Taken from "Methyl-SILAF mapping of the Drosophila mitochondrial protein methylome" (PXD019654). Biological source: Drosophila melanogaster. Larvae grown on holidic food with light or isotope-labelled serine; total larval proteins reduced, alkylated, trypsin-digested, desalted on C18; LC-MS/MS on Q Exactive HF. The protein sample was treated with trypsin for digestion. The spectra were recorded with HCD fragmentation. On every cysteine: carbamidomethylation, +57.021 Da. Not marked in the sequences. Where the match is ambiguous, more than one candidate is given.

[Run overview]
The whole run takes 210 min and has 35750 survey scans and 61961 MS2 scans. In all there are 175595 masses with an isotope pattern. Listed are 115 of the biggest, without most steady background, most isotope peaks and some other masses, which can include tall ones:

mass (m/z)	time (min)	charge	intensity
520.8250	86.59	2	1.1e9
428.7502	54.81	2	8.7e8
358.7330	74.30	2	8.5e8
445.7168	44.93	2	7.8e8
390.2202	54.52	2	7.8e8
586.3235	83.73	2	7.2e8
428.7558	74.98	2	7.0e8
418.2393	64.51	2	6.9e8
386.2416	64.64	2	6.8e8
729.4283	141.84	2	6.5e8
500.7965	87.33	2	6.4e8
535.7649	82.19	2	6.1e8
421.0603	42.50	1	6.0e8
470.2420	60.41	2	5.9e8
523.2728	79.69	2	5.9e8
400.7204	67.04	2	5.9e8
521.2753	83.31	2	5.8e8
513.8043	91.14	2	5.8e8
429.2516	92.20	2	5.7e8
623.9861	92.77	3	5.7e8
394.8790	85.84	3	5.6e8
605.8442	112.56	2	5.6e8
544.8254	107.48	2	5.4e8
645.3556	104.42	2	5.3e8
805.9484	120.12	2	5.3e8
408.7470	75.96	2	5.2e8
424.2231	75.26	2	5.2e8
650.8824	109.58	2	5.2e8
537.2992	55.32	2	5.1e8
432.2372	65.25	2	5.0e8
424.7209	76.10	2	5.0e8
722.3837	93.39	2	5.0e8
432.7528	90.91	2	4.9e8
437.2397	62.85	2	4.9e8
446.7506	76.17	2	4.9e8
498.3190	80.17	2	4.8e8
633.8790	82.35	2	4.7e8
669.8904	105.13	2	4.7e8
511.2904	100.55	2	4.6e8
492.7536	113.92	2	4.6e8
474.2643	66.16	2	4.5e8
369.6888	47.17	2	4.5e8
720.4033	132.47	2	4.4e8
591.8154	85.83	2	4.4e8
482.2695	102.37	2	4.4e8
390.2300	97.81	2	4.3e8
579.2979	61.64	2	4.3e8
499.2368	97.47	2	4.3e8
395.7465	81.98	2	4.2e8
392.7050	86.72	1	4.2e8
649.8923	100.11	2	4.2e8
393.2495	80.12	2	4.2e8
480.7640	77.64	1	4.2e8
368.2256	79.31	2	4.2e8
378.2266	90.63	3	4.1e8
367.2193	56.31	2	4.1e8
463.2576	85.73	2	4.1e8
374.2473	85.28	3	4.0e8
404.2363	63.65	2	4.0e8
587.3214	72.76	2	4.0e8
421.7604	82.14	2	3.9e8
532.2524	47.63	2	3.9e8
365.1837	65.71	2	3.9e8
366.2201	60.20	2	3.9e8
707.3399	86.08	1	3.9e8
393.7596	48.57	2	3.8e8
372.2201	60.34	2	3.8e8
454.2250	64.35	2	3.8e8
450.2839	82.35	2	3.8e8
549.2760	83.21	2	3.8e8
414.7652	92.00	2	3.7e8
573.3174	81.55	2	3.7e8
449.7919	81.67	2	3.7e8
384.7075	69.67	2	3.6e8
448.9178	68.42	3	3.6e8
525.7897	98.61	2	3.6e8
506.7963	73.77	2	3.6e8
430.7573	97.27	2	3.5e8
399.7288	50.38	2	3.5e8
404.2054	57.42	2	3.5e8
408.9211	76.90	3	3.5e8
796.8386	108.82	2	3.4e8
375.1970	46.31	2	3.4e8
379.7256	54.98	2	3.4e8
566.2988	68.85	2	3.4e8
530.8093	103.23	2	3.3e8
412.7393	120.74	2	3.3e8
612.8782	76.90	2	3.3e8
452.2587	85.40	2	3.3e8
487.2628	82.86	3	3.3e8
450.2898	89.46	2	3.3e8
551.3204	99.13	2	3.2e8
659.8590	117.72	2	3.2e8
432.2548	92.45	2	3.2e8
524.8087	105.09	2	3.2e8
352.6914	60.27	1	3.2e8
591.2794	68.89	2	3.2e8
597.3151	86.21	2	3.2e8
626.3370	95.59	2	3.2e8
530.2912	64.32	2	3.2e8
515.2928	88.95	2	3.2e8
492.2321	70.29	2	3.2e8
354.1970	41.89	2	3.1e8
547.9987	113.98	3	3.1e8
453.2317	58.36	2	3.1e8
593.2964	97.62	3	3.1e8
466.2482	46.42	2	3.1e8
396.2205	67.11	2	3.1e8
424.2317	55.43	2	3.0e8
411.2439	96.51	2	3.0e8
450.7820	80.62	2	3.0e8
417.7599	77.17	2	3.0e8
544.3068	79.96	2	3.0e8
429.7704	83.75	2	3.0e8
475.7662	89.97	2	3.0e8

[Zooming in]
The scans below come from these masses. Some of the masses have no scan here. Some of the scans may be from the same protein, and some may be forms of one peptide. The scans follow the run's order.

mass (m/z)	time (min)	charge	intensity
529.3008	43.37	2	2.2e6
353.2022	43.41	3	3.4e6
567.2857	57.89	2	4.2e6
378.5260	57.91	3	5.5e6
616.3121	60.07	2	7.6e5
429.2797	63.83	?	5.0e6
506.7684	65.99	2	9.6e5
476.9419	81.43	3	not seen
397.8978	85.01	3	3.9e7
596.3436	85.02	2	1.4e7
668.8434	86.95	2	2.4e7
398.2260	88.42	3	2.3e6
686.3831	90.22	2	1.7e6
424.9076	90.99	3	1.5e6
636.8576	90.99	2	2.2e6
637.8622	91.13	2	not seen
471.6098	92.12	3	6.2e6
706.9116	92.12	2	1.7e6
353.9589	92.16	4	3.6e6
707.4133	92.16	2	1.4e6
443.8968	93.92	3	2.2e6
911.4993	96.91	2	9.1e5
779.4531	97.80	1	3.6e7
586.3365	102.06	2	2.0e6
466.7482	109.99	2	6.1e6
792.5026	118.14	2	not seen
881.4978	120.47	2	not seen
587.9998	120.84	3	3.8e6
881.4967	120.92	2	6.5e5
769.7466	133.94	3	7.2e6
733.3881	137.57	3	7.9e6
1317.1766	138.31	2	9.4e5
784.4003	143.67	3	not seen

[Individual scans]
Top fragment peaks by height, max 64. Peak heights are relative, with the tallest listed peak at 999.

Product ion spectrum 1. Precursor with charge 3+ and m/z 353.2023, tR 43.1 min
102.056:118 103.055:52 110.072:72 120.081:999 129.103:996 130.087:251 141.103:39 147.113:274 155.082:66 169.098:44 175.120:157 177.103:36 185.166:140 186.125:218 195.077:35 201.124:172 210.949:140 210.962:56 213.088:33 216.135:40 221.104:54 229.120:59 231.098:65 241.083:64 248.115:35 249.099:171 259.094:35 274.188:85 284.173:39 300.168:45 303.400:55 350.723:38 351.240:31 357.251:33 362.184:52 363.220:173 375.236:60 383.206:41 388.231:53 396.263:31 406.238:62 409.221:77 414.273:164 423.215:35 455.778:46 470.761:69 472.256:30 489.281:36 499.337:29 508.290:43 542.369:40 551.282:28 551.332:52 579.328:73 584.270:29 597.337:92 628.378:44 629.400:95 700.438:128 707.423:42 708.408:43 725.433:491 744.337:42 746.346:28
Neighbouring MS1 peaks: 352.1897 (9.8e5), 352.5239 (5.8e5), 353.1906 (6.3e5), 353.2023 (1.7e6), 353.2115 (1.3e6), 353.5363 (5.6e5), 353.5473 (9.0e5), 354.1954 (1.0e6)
Assignments: 147.113 = y1 +K; 357.251 = y3 +PL; 414.273 = y4 +G; 542.369 = y5 +K; 629.400 = y6 +S; 700.438 = y7 +A; 350.723 = y7++; 229.120 = b2 +VE; 129.103 = y1-H2O; 130.087 = y1-NH3; 396.263 = y4-H2O; 406.238 = y8-H2O++; 470.761 = y9-H2O++; 201.124 = a2; 102.056 = Imm-E
What it could be:
1. VEEASKGPLK: high, 99%

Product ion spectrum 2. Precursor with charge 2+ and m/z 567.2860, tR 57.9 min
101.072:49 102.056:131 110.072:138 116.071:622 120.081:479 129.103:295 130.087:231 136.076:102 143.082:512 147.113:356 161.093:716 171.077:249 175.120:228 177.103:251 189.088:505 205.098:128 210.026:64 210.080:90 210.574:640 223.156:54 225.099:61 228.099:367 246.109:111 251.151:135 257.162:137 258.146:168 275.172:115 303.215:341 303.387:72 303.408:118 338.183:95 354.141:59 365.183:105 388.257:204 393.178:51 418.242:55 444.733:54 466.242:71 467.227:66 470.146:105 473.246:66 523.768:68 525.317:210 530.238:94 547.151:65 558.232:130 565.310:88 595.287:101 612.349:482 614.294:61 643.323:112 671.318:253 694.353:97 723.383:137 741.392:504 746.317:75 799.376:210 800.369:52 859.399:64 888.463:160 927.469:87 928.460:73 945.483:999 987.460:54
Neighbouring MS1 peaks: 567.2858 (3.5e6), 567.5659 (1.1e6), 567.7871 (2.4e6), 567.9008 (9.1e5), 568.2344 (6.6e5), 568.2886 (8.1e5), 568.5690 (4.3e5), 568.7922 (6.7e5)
Assignments: 147.113 = y1 +K; 275.172 = y2 +Q; 388.257 = y3 +L; 525.317 = y4 +H; 612.349 = y5 +S; 741.392 = y6 +E; 888.463 = y7 +F; 444.733 = y7++; 945.483 = y8 +G; 473.246 = y8++; 523.768 = y9++ +T; 189.088 = b2 +ST; 246.109 = b3 +G; 393.178 = b4 +F; 746.317 = b7 +ESH; 859.399 = b8 +L; 987.460 = b9 +Q; 129.103 = y1-H2O; 130.087 = y1-NH3; 257.162 = y2-H2O; 258.146 = y2-NH3; 723.383 = y6-H2O; 927.469 = y8-H2O; 928.460 = y8-NH3; 171.077 = b2-H2O; 228.099 = b3-H2O; 161.093 = a2; 365.183 = a4; 177.103 = int. GF-CO; 205.098 = int. GF; 223.156 = int. HL-CO; 225.099 = int. SH; 251.151 = int. HL; 338.183 = int. SHL; 354.141 = int. ESH; 466.242 = int. SHLQ; 467.227 = int. ESHL; 101.072 = Imm-Q; 102.056 = Imm-E; 110.072 = Imm-H; 120.081 = Imm-F
What it could be:
1. STGFESHLQK: high, 99%

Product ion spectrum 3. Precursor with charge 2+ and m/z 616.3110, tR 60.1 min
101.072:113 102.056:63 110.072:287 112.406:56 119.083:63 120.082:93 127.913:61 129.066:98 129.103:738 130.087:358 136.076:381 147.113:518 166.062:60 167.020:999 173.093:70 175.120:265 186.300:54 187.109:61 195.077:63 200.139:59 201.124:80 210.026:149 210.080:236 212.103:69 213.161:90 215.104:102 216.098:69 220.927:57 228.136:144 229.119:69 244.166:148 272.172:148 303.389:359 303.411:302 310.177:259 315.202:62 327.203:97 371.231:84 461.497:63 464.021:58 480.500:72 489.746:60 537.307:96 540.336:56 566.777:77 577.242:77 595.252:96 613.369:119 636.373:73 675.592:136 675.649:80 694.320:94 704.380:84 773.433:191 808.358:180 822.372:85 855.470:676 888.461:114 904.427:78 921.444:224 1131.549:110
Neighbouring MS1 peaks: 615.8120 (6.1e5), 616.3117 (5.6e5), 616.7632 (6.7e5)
Assignments: 147.113 = y1 +K; 310.177 = y2 +Y; 537.307 = y4 +NL; 636.373 = y5 +V; 773.433 = y6 +H; 888.461 = y7 +D; 1131.549 = y9 +DQ; 215.104 = b2 +VD; 595.252 = b5 +QDH; 694.320 = b6 +V; 808.358 = b7 +N; 921.444 = b8 +L; 129.103 = y1-H2O; 130.087 = y1-NH3; 577.242 = b5-H2O; 904.427 = b8-NH3; 187.109 = a2; 327.203 = int. VNL; 101.072 = Imm-Q; 110.072 = Imm-H; 136.076 = Imm-Y
What it could be:
1. VDQDHVNLYK via the M+1 peak: high, 99%

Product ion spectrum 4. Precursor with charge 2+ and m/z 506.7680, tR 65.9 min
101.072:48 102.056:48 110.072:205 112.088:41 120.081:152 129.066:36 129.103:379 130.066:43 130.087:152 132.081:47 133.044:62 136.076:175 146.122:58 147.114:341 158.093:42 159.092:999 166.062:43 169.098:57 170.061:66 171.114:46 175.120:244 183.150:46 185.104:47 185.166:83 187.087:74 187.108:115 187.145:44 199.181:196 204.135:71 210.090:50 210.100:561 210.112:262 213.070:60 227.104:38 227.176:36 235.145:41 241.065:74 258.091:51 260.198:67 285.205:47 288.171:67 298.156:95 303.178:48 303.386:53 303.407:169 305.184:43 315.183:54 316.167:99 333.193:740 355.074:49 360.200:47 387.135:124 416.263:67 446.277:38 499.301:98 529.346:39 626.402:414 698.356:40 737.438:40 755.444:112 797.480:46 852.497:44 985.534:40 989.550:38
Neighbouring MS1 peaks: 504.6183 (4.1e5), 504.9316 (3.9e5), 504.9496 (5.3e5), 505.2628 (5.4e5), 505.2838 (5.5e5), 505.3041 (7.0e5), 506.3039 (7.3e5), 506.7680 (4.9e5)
Assignments: 175.120 = y1 +R; 303.178 = y2 +Q; 416.263 = y3 +L; 529.346 = y4 +I; 626.402 = y5 +P; 755.444 = y6 +E; 852.497 = y7 +P; 258.091 = b2 +CP; 387.135 = b3 +E; 158.093 = y1-NH3; 737.438 = y6-H2O; 133.044 = a1; 101.072 = Imm-Q; 102.056 = Imm-E; 112.088 = Imm-R-NH3
What it could be:
1. CPEPILQR: high, 99%

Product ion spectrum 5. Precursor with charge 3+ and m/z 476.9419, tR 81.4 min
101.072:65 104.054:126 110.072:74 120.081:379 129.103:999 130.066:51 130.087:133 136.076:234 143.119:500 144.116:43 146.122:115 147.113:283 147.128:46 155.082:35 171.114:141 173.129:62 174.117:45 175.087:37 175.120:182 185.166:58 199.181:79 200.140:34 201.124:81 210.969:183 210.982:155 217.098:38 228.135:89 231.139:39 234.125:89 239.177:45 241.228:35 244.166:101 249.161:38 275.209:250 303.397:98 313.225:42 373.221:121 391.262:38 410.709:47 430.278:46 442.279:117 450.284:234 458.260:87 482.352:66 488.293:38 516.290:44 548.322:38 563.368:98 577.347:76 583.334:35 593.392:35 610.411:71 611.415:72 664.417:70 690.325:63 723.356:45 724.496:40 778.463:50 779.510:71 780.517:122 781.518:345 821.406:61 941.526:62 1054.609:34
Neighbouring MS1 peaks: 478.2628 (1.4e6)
Assignments: 175.120 = y1 +R; 450.284 = y3 +FK; 563.368 = y4 +L; 664.417 = y5 +T; 778.463 = y6 +N; 941.526 = y7 +Y; 1054.609 = y8 +I; 577.347 = y9++ +V; 488.293 = b4; 104.054 = Imm-M; 120.081 = Imm-F; 136.076 = Imm-Y
What it could be:
1. M(ox)KVIYNTLFKR: high, 99%

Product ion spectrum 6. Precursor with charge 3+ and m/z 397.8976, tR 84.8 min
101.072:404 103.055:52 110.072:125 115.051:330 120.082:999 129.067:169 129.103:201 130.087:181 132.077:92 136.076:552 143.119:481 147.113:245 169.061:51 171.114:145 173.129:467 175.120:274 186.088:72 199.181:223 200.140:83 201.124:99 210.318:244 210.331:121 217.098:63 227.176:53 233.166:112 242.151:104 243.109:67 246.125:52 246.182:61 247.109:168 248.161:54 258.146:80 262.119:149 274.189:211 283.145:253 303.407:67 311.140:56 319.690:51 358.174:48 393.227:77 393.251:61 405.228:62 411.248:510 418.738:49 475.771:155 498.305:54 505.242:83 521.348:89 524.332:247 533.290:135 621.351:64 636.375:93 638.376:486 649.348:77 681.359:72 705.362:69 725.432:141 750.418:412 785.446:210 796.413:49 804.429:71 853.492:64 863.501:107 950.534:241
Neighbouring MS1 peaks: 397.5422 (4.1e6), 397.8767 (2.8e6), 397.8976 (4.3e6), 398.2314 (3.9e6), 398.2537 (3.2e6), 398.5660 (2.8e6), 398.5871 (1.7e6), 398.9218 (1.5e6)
Assignments: 147.113 = y1 +K; 246.182 = y2 +V; 393.251 = y3 +F; 521.348 = y4 +K; 636.375 = y5 +D; 750.418 = y6 +N; 863.501 = y7 +L; 950.534 = y8 +S; 475.771 = y8++; 129.067 = b2 +AG; 242.151 = b3 +I; 129.103 = y1-H2O; 130.087 = y1-NH3; 101.072 = a2; 258.146 = int. GIS; 358.174 = int. NDK; 505.242 = int. NDKF; 120.082 = Imm-F
What it could be:
1. AGISLNDKFVK: high, 99%
Probable second peptide in the scan: GGQYFNIHVR (3+, m/z 397.54): 115.051 = b2; 175.120 = y1; 243.109 = b3; 274.189 = y2; 411.248 = y3; 524.332 = y4; 638.376 = y5; 785.446 = y6

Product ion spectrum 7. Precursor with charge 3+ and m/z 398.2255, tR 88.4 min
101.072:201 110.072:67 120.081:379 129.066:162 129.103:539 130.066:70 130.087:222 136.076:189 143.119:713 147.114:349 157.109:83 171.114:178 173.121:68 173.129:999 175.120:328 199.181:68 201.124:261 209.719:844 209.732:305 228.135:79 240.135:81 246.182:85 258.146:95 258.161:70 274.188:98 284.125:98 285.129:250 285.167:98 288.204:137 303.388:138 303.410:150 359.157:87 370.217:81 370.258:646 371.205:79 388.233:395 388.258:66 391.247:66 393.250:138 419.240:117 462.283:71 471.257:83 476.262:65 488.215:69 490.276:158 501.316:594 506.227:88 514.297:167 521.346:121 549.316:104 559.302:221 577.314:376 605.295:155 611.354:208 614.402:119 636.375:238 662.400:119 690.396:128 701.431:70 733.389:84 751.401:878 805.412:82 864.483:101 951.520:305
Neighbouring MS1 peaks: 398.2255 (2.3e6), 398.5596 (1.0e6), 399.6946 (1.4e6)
Against scan 6, this peptide measures about 0.98 Da heavier. Recurring here: scan 6's b2, y1, y2, y3, y4 and y5. Shifted by that mass, divided by the ion's charge: that scan's y6 to 751.401, y7 to 864.483, y8 to 951.520, y8++ to 476.262.
Assignments: 147.114 = y1 +K; 246.182 = y2 +V; 393.250 = y3 +F; 521.346 = y4 +K; 636.375 = y5 +D; 751.401 = y6 +N(deam); 864.483 = y7 +L; 951.520 = y8 +S; 476.262 = y8++; 129.066 = b2 +AG; 129.103 = y1-H2O; 130.087 = y1-NH3; 733.389 = y6-H2O; 101.072 = a2; 240.135 = int. GIS-H2O; 258.146 = int. GIS; 359.157 = int. N(deam)DK; 506.227 = int. N(deam)DKF; 120.081 = Imm-F
What it could be:
1. AGISLN(deam)DKFVK: high, 99%

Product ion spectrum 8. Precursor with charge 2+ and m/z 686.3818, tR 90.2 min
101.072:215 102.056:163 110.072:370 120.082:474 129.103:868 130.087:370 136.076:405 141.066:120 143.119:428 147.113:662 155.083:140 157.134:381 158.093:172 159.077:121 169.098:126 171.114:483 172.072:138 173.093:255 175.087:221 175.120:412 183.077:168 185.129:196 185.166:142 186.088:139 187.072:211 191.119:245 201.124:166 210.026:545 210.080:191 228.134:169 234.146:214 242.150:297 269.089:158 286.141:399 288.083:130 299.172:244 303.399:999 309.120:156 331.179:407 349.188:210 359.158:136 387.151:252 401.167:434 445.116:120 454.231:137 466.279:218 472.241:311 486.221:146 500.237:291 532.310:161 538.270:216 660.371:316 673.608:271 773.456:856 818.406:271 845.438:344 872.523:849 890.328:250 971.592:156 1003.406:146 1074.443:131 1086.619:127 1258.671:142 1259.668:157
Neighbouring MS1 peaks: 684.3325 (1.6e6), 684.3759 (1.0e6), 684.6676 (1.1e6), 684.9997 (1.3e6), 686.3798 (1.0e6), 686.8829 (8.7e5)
Assignments: 147.113 = y1 +K; 234.146 = y2 +S; 532.310 = y5 +ANL; 660.371 = y6 +Q; 773.456 = y7 +I; 872.523 = y8 +V; 971.592 = y9 +V; 1086.619 = y10 +D; 1258.671 = y12 +GD; 171.114 = b2 +LG; 286.141 = b3 +D; 401.167 = b4 +D; 500.237 = b5 +V; 129.103 = y1-H2O; 130.087 = y1-NH3; 143.119 = a2; 472.241 = a5; 288.083 = int. GDD; 299.172 = int. ANL; 387.151 = int. GDDV; 101.072 = Imm-Q; 1259.668 = y12 iso1
What it could be:
1. LGDDVVIQANLSK: high, 99%

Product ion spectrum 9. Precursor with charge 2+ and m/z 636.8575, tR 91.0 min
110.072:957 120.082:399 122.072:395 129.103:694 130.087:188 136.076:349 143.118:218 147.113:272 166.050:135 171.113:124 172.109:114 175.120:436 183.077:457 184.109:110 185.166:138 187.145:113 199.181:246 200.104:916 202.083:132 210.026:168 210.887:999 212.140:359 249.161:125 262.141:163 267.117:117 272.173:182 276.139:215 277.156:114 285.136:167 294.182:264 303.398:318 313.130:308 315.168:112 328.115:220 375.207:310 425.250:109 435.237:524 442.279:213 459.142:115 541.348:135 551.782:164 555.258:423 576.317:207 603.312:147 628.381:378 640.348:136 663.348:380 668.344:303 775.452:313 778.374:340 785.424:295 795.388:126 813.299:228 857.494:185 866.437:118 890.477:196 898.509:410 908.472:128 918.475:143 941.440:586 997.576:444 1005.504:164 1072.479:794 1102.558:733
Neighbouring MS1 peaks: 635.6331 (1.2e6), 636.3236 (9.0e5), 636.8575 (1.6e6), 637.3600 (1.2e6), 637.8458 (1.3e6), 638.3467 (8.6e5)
Relative to scan 5, the neutral mass is about 156.10 Da lighter. Shifted by that mass: scan 5's y3 to 294.182 (y2 here), y7 to 785.424 (y6 here), y8 to 898.509 (y7 here).
Assignments: 147.113 = y1 +K; 294.182 = y2 +F; 785.424 = y6; 898.509 = y7 +I; 997.576 = y8 +V; 276.139 = b2 +M(ox)K; 375.207 = b3 +V; 866.437 = b7; 129.103 = y1-H2O; 130.087 = y1-NH3; 277.156 = y2-NH3; 212.140 = b2-CH4SO; 120.082 = Imm-F; 136.076 = Imm-Y
What it could be:
1. M(ox)KVIYNTLFK: high, 99%

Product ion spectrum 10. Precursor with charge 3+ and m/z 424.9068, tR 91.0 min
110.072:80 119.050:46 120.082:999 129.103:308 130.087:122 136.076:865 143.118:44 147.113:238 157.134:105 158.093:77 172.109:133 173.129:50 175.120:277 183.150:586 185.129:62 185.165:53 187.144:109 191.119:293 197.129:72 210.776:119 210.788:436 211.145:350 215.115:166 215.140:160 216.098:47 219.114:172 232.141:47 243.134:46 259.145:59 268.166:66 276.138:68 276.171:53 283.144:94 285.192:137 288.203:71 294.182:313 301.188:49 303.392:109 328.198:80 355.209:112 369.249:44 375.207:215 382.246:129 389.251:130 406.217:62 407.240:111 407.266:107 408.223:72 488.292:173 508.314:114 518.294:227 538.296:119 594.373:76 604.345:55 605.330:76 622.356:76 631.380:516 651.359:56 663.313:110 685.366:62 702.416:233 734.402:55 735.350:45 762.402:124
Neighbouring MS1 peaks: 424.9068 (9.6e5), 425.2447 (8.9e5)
The same neutral mass as scan 9, at another charge and at about the same time. Recurring here: scan 9's b2, b3, y1 and y2.
Assignments: 147.113 = y1 +K; 294.182 = y2 +F; 407.266 = y3 +L; 508.314 = y4 +T; 622.356 = y5 +N; 276.138 = b2 +M(ox)K; 375.207 = b3 +V; 488.292 = b4 +I; 651.359 = b5 +Y; 129.103 = y1-H2O; 130.087 = y1-NH3; 276.171 = y2-H2O; 604.345 = y5-H2O; 605.330 = y5-NH3; 120.082 = Imm-F; 136.076 = Imm-Y
What it could be:
1. M(ox)KVIYNTLFK: high, 99%
Probable second peptide in the scan: FALETIR (2+, m/z 425.25): 175.120 = y1; 219.114 = b2; 288.203 = y2; 389.251 = y3; 518.294 = y4; 631.380 = y5; 702.416 = y6

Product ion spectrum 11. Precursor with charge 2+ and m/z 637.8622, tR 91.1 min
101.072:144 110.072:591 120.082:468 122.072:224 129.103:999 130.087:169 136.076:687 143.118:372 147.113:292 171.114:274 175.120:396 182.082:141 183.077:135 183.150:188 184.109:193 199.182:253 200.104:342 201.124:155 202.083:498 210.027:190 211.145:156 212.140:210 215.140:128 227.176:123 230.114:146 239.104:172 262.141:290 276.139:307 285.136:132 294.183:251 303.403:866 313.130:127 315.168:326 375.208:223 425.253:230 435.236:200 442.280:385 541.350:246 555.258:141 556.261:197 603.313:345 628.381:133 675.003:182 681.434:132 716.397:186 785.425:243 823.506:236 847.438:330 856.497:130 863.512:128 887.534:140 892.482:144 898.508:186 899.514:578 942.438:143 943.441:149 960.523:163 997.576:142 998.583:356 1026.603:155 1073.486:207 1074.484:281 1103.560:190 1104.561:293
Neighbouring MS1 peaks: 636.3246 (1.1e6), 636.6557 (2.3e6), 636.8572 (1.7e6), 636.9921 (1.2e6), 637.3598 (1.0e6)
Assignments: 147.113 = y1 +K; 294.183 = y2 +F; 785.425 = y6; 898.508 = y7 +I; 997.576 = y8 +V; 276.139 = b2 +M(ox)K; 375.208 = b3 +V; 129.103 = y1-H2O; 130.087 = y1-NH3; 212.140 = b2-CH4SO; 120.082 = Imm-F; 136.076 = Imm-Y; 899.514 = y7 iso1; 998.583 = y8 iso1
What it could be:
1. M(ox)KVIYNTLFK via the M+2 peak: medium, 75%

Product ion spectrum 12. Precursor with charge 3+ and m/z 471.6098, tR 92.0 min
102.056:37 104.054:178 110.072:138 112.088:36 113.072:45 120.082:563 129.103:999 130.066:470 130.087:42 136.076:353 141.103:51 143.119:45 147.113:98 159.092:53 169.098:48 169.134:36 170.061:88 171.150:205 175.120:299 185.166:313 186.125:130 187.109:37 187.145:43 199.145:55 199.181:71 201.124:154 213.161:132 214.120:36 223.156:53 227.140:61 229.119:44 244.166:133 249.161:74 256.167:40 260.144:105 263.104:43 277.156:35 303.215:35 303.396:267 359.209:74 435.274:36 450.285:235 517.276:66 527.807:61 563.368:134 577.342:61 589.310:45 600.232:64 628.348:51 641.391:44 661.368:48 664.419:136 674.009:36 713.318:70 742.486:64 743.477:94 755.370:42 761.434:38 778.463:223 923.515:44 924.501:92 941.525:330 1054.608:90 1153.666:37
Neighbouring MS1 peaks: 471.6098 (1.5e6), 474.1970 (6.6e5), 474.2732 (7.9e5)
Compared with scan 5, this peptide measures about 16.00 Da lighter. Recurring here: that scan's y1, y3, y4, y5, y6, y7, y8 and y9++.
Assignments: 175.120 = y1 +R; 303.215 = y2 +K; 450.285 = y3 +F; 563.368 = y4 +L; 664.419 = y5 +T; 778.463 = y6 +N; 941.525 = y7 +Y; 1054.608 = y8 +I; 527.807 = y8++; 577.342 = y9++ +V; 641.391 = y10++ +K; 260.144 = b2 +MK; 359.209 = b3 +V; 761.434 = y6-NH3; 923.515 = y7-H2O; 924.501 = y7-NH3; 104.054 = Imm-M; 112.088 = Imm-R-NH3; 120.082 = Imm-F; 136.076 = Imm-Y
What it could be:
1. MKVIYNTLFKR: high, 99%

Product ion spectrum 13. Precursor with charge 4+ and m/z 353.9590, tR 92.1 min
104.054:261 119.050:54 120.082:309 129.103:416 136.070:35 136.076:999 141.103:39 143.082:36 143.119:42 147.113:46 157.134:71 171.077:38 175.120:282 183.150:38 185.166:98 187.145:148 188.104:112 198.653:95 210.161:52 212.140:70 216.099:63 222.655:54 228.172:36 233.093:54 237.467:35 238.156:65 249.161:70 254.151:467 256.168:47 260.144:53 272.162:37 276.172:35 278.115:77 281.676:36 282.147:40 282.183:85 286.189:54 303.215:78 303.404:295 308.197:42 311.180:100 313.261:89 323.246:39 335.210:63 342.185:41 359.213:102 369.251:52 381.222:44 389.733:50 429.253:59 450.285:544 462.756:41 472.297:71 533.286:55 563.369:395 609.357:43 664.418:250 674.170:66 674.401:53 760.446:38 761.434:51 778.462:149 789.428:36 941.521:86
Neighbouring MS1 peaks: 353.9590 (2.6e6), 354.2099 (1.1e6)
Same neutral mass as scan 12, at another charge and at about the same time. Recurring here: scan 12's b3, y1, y2, y3, y4, y5, y6 and y7.
Assignments: 175.120 = y1 +R; 303.215 = y2 +K; 450.285 = y3 +F; 563.369 = y4 +L; 664.418 = y5 +T; 778.462 = y6 +N; 389.733 = y6++; 941.521 = y7 +Y; 260.144 = b2 +MK; 359.213 = b3 +V; 472.297 = b4 +I; 286.189 = y2-NH3; 760.446 = y6-H2O; 761.434 = y6-NH3; 381.222 = y6-NH3++; 462.756 = y7-NH3++; 342.185 = b3-NH3; 188.104 = int. NT-CO; 216.099 = int. NT; 228.172 = int. KV; 276.172 = int. FK; 278.115 = int. YN; 104.054 = Imm-M; 120.082 = Imm-F; 136.076 = Imm-Y
What it could be:
1. MKVIYNTLFKR: high, 99%

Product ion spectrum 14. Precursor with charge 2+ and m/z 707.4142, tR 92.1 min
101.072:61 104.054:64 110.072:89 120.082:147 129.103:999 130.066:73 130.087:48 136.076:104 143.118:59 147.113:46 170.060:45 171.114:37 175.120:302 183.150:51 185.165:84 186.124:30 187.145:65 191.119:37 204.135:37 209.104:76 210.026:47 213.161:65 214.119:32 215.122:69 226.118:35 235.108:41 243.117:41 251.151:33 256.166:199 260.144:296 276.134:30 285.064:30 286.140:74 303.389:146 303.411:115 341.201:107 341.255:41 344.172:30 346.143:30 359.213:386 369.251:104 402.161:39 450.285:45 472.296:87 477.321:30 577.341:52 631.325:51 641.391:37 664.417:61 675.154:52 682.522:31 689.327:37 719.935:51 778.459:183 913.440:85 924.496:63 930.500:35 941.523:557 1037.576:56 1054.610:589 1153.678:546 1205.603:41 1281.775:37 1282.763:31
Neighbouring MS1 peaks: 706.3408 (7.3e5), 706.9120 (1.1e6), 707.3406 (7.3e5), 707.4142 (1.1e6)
Assignments: 175.120 = y1 +R; 450.285 = y3 +FK; 664.417 = y5 +TL; 778.459 = y6 +N; 941.523 = y7 +Y; 1054.610 = y8 +I; 1153.678 = y9 +V; 577.341 = y9++; 1281.775 = y10 +K; 641.391 = y10++; 260.144 = b2 +MK; 359.213 = b3 +V; 472.296 = b4 +I; 924.496 = y7-NH3; 1037.576 = y8-NH3; 243.117 = b2-NH3; 341.201 = b3-H2O; 185.165 = int. VI-CO; 213.161 = int. VI; 341.255 = int. KVI; 104.054 = Imm-M; 120.082 = Imm-F; 136.076 = Imm-Y
What it could be:
1. MKVIYNTLFKR via the M+1 peak: high, 99%

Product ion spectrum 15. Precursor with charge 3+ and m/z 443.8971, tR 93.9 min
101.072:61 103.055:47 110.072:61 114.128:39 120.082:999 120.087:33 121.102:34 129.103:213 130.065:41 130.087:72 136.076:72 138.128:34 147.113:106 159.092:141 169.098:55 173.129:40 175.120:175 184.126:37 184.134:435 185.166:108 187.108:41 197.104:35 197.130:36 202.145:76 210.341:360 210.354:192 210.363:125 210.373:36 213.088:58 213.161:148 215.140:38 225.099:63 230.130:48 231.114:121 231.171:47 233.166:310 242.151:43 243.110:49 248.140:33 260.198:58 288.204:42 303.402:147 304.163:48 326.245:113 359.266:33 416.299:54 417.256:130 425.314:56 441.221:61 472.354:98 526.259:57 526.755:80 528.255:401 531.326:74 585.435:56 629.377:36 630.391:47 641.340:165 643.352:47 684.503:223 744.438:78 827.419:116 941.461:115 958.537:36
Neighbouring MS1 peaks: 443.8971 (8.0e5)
Assignments: 175.120 = y1 +R; 304.163 = y2 +E; 441.221 = y3 +H; 528.255 = y4 +S; 641.340 = y5 +I; 827.419 = y6 +W; 941.461 = y7 +N; 526.259 = y8-H2O++; 526.755 = y8-NH3++; 233.166 = a2; 101.072 = Imm-Q; 110.072 = Imm-H; 120.082 = Imm-F; 159.092 = Imm-W
What it could be:
1. FLQNWISHER: high, 99%
Probable second peptide in the scan: QFPDVNVDKLR (3+, m/z 444.24): 288.204 = y2; 416.299 = y3; 531.326 = y4; 630.391 = y5; 744.438 = y6; 958.537 = y8

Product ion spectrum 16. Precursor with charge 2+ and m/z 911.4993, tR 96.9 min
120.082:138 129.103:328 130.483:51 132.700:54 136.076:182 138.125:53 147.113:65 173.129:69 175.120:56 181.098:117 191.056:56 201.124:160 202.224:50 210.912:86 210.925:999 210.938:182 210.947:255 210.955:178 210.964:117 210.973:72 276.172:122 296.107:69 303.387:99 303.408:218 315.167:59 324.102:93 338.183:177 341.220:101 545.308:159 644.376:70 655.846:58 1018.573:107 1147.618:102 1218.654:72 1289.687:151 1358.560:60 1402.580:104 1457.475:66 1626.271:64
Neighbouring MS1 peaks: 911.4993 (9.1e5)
Assignments: 147.113 = y1 +K; 545.308 = y5; 644.376 = y6 +V; 1018.573 = y10; 1147.618 = y11 +E; 1218.654 = y12 +A; 1289.687 = y13 +A; 276.172 = b2 +FK; 129.103 = y1-H2O; 315.167 = y3-NH3; 120.082 = Imm-F
What it could be:
1. FKGTVAAEGGFLVVNGQK: fairly high, 90%

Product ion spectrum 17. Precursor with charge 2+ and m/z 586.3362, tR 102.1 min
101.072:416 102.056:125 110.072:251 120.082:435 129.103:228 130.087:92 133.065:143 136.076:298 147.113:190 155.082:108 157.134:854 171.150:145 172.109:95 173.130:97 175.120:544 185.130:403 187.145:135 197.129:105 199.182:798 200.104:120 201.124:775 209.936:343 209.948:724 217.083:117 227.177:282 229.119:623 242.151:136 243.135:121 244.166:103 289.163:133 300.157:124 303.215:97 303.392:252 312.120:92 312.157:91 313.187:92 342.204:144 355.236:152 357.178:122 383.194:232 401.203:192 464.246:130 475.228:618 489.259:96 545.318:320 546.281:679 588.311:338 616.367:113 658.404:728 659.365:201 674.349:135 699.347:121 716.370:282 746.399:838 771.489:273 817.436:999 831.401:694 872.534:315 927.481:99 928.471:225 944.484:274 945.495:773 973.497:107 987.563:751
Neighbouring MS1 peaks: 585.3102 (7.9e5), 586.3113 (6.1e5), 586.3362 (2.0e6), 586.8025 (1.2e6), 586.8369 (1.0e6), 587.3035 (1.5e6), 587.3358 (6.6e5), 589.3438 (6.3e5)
Assignments: 175.120 = y1 +R; 489.259 = y3 +QW; 546.281 = y4 +G; 659.365 = y5 +L; 746.399 = y6 +S; 817.436 = y7 +A; 945.495 = y8 +Q; 227.177 = b2 +LL; 355.236 = b3 +Q; 927.481 = y8-H2O; 928.471 = y8-NH3; 464.246 = y8-H2O++; 199.182 = a2; 313.187 = int. LQA; 101.072 = Imm-Q
What it could be:
1. LLQASLGQWR: high, 99%
Probable second peptide in the scan: DLLDQIGEGGR (2+, m/z 586.80): 229.119 = b2; 289.163 = y3; 342.204 = b3; 475.228 = y5; 588.311 = y6; 716.370 = y7; 831.401 = y8; 944.484 = y9

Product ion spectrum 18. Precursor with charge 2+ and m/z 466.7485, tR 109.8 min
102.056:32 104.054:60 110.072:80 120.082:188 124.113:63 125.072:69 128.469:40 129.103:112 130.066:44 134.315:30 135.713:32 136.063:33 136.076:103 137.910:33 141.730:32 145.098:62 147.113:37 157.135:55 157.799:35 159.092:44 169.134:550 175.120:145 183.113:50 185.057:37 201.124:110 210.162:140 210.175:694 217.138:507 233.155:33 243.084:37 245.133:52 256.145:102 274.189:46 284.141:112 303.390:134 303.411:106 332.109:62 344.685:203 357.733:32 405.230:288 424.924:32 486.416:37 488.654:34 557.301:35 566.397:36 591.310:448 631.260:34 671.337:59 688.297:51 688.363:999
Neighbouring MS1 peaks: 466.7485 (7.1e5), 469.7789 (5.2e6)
Assignments: 175.120 = y1 +R; 274.189 = y2 +V; 405.230 = y3 +M; 591.310 = y4 +W; 688.363 = y5 +P; 344.685 = y5++; 245.133 = b2 +IM; 671.337 = y5-NH3; 217.138 = a2; 256.145 = int. PW-CO; 284.141 = int. PW; 104.054 = Imm-M; 159.092 = Imm-W
What it could be:
1. IMPWMVR: high, 99%

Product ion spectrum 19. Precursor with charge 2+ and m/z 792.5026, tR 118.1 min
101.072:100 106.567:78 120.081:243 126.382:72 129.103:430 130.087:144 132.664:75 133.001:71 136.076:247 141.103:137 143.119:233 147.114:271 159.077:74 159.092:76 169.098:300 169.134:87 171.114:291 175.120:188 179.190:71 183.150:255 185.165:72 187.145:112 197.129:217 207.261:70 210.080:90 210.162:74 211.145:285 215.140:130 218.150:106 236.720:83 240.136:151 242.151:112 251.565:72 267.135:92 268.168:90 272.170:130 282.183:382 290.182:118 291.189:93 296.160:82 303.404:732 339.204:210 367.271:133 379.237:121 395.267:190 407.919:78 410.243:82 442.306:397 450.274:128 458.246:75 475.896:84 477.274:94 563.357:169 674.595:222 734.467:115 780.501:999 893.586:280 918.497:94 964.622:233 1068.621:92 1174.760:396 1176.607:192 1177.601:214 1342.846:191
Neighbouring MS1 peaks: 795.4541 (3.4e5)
Assignments: 147.114 = y1 +K; 442.306 = y4 +PVV; 780.501 = y8; 893.586 = y9 +L; 964.622 = y10 +A; 1174.760 = y12 +PL; 1342.846 = y14 +PA; 171.114 = b2 +AV; 242.151 = b3 +A; 339.204 = b4 +P; 410.243 = b5 +A; 129.103 = y1-H2O; 130.087 = y1-NH3; 143.119 = a2; 240.136 = int. APA; 268.168 = int. VAP; 282.183 = int. APL; 379.237 = int. PAPL; 395.267 = int. PLAL; 450.274 = int. PAPLA; 563.357 = int. PAPLAL
What it could be:
1. AVAPAPLALPVAAPVVK: high, 99%

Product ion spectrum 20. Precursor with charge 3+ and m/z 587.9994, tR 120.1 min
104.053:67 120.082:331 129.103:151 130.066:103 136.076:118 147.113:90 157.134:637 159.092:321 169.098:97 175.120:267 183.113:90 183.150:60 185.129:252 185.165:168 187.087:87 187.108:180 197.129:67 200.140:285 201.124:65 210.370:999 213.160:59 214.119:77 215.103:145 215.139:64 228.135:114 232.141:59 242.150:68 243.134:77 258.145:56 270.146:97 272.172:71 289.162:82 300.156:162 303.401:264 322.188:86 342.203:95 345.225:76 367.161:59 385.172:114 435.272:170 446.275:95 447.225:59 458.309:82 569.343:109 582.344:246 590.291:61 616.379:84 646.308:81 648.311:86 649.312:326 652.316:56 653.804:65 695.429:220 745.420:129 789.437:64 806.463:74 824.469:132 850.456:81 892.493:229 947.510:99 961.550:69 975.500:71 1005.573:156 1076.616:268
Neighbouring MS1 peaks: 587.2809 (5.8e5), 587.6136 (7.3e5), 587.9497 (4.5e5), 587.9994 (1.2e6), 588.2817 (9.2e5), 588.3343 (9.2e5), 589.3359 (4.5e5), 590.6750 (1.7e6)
Assignments: 147.113 = y1 +K; 446.275 = y4 +NKG; 616.379 = y6 +GI; 745.420 = y7 +E; 892.493 = y8 +F; 1005.573 = y9 +I; 1076.616 = y10 +A; 789.437 = y15++; 185.129 = b2 +AL; 300.156 = b3 +D; 129.103 = y1-H2O; 187.108 = y2-NH3; 157.134 = a2; 258.145 = int. SVA; 447.225 = int. IFEG; 120.082 = Imm-F
What it could be:
1. ALDVTSVAIFEGINKGK: high, 99%

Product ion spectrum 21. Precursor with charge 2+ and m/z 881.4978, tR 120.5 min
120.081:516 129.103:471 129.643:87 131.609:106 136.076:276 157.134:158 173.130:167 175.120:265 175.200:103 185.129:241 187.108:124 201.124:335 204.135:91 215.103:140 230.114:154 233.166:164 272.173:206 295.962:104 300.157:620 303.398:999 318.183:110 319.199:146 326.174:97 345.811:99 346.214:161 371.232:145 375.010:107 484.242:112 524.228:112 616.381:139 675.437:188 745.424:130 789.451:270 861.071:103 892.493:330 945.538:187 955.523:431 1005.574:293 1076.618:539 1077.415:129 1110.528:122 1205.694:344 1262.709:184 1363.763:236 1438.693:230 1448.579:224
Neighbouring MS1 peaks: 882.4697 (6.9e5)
The same neutral mass as scan 20, in a different charge state and at about the same time. Shared peaks include scan 20's b2, b3, y6, y7, y8, y9 and y10.
Assignments: 204.135 = y2 +GK; 616.381 = y6; 745.424 = y7 +E; 892.493 = y8 +F; 1005.574 = y9 +I; 1076.618 = y10 +A; 1262.709 = y12 +SV; 1363.763 = y13 +T; 185.129 = b2 +AL; 300.157 = b3 +D; 129.103 = y1-H2O; 187.108 = y2-NH3; 157.134 = a2; 371.232 = int. SVAI; 120.081 = Imm-F
What it could be:
1. ALDVTSVAIFEGINKGK: high, 99%

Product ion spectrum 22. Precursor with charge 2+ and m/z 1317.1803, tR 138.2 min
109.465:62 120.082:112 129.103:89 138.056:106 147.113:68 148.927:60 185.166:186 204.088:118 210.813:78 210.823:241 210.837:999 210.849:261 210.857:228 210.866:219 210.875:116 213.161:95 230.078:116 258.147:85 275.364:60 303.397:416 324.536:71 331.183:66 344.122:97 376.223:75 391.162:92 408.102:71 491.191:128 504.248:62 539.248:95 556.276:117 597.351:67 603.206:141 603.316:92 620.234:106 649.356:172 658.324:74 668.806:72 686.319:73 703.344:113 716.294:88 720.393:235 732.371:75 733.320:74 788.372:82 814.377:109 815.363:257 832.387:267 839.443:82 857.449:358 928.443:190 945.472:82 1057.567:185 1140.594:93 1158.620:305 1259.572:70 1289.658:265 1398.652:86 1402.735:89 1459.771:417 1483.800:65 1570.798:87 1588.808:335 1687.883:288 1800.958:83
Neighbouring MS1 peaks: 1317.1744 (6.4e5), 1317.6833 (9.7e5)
Assignments: 147.113 = y1 +K; 376.223 = y3 +TQ; 649.356 = y6 +TTA; 720.393 = y7 +A; 857.449 = y8 +H; 1057.567 = y10 +TV; 1158.620 = y11 +T; 1289.658 = y12 +M; 1402.735 = y13 +L; 1459.771 = y14 +G; 1588.808 = y15 +E; 1687.883 = y16 +V; 1800.958 = y17 +I; 213.161 = b2 +VI; 556.276 = b5 +NDN; 703.344 = b6 +F; 832.387 = b7 +E; 945.472 = b8 +I; 129.103 = y1-H2O; 258.147 = y2-NH3; 839.443 = y8-H2O; 1140.594 = y11-H2O; 1570.798 = y15-H2O; 539.248 = b5-NH3; 686.319 = b6-NH3; 814.377 = b7-H2O; 815.363 = b7-NH3; 928.443 = b8-NH3; 185.166 = a2; 230.078 = int. ND; 344.122 = int. NDN; 391.162 = int. NFE; 491.191 = int. NDNF; 504.248 = int. NFEI; 120.082 = Imm-F
What it could be:
1. VINDNFEIVEGLMTTVHATTATQK via the M+1 peak: high, 99%

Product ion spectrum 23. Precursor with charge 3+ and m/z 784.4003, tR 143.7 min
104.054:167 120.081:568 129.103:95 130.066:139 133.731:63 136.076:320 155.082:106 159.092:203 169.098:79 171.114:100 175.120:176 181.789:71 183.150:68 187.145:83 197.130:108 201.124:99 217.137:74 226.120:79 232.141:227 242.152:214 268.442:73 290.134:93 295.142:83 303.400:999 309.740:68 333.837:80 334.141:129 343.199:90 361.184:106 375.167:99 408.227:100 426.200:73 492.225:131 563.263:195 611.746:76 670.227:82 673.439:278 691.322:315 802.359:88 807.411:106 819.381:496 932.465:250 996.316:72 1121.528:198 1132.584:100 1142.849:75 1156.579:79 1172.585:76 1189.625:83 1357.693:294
Assignments: 175.120 = y1 +R; 232.141 = y2 +G; 361.184 = y3 +E; 492.225 = y4 +M; 563.263 = y5 +A; 691.322 = y6 +Q; 819.381 = y7 +Q; 932.465 = y8 +I; 1132.584 = y10 +SL; 1357.693 = y13 +PAG; 242.152 = b3 +GAL; 343.199 = b4 +T; 807.411 = b8; 802.359 = y7-NH3; 1172.585 = y11-NH3; 169.098 = int. PA; 171.114 = int. AV; 201.124 = int. SL; 226.120 = int. PAG; 104.054 = Imm-M; 136.076 = Imm-Y; 159.092 = Imm-W
What it could be:
1. GALTYAVMWPAGSLIQQAMEGR via the M+1 peak: high, 99%

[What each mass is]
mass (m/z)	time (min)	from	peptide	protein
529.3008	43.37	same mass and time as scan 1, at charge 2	VEEASKGPLK	Gapdh1
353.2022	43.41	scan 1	VEEASKGPLK	Gapdh1
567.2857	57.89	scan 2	STGFESHLQK	IP04554p (Q4QPU9)
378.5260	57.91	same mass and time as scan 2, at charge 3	STGFESHLQK	IP04554p (Q4QPU9)
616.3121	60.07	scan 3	VDQDHVNLYK via the M+1 peak	IP04554p (Q4QPU9)
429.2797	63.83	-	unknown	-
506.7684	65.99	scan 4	CPEPILQR	mTTF
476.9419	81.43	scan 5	M(ox)KVIYNTLFKR	ox
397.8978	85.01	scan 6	AGISLNDKFVK	Gapdh1 (or a close relative)
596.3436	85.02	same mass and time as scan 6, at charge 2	AGISLNDKFVK	Gapdh1 (or a close relative)
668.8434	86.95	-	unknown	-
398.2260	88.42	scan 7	AGISLN(deam)DKFVK	Gapdh1 (or a close relative)
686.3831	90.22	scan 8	LGDDVVIQANLSK	IP04554p (Q4QPU9)
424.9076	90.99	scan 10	M(ox)KVIYNTLFK	ox
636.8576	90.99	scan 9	M(ox)KVIYNTLFK	ox
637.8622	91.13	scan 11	M(ox)KVIYNTLFK via the M+2 peak (uncertain)	ox, if the peptide is right
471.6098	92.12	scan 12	MKVIYNTLFKR	ox
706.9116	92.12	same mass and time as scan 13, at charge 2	MKVIYNTLFKR	ox
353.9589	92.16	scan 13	MKVIYNTLFKR	ox
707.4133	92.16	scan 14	MKVIYNTLFKR via the M+1 peak	ox
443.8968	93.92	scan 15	FLQNWISHER	mTTF
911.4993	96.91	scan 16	FKGTVAAEGGFLVVNGQK	Gapdh1 (or a close relative)
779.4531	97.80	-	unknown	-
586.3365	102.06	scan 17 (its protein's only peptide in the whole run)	LLQASLGQWR	EG:80H7.10 (rests on one peptide)
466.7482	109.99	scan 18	IMPWMVR	mTTF
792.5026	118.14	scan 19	AVAPAPLALPVAAPVVK	Cpr31A
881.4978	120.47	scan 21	ALDVTSVAIFEGINKGK	ox
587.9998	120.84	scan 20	ALDVTSVAIFEGINKGK	ox
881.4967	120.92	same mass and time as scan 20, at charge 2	ALDVTSVAIFEGINKGK	ox
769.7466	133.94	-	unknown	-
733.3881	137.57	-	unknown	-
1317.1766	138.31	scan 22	VINDNFEIVEGLMTTVHATTATQK via the M+1 peak	Gapdh1 (or a close relative)
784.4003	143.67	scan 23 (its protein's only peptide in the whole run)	GALTYAVMWPAGSLIQQAMEGR via the M+1 peak	EG:80H7.10 (rests on one peptide)

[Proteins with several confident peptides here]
- Scans 1, 6, 7, 16 and 22: 4 peptides of Glyceraldehyde-3-phosphate dehydrogenase 1 (Gapdh1, P07486). These scans cover residues 53-70, 160-183, 259-268 and 296-306 of its 332 residues. 3 of the peptides could also come from a close relative.
- Scans 2, 3 and 8: 3 peptides of IP04554p (Q4QPU9). These scans cover residues 32-41, 58-67 and 109-121 of its 154 residues.
- Scans 4, 15 and 18: 3 peptides of Transcription termination factor, mitochondrial (mTTF, Q9V3F3). These scans cover residues 266-280 and 393-402 of its 410 residues.
- Scans 5, 9, 10, 12, 13, 14, 20 and 21: 3 peptides of Cytochrome b-c1 complex subunit 9 (ox, Q9XY35). These scans cover residues 1-11 and 29-45 of its 55 residues. Scan 11 may belong here too.
- Scans 17 and 23: 2 peptides of EG:80H7.10 protein (EG:80H7.10, Q9XZT2). These scans cover residues 8-17 and 28-49 of its 196 residues.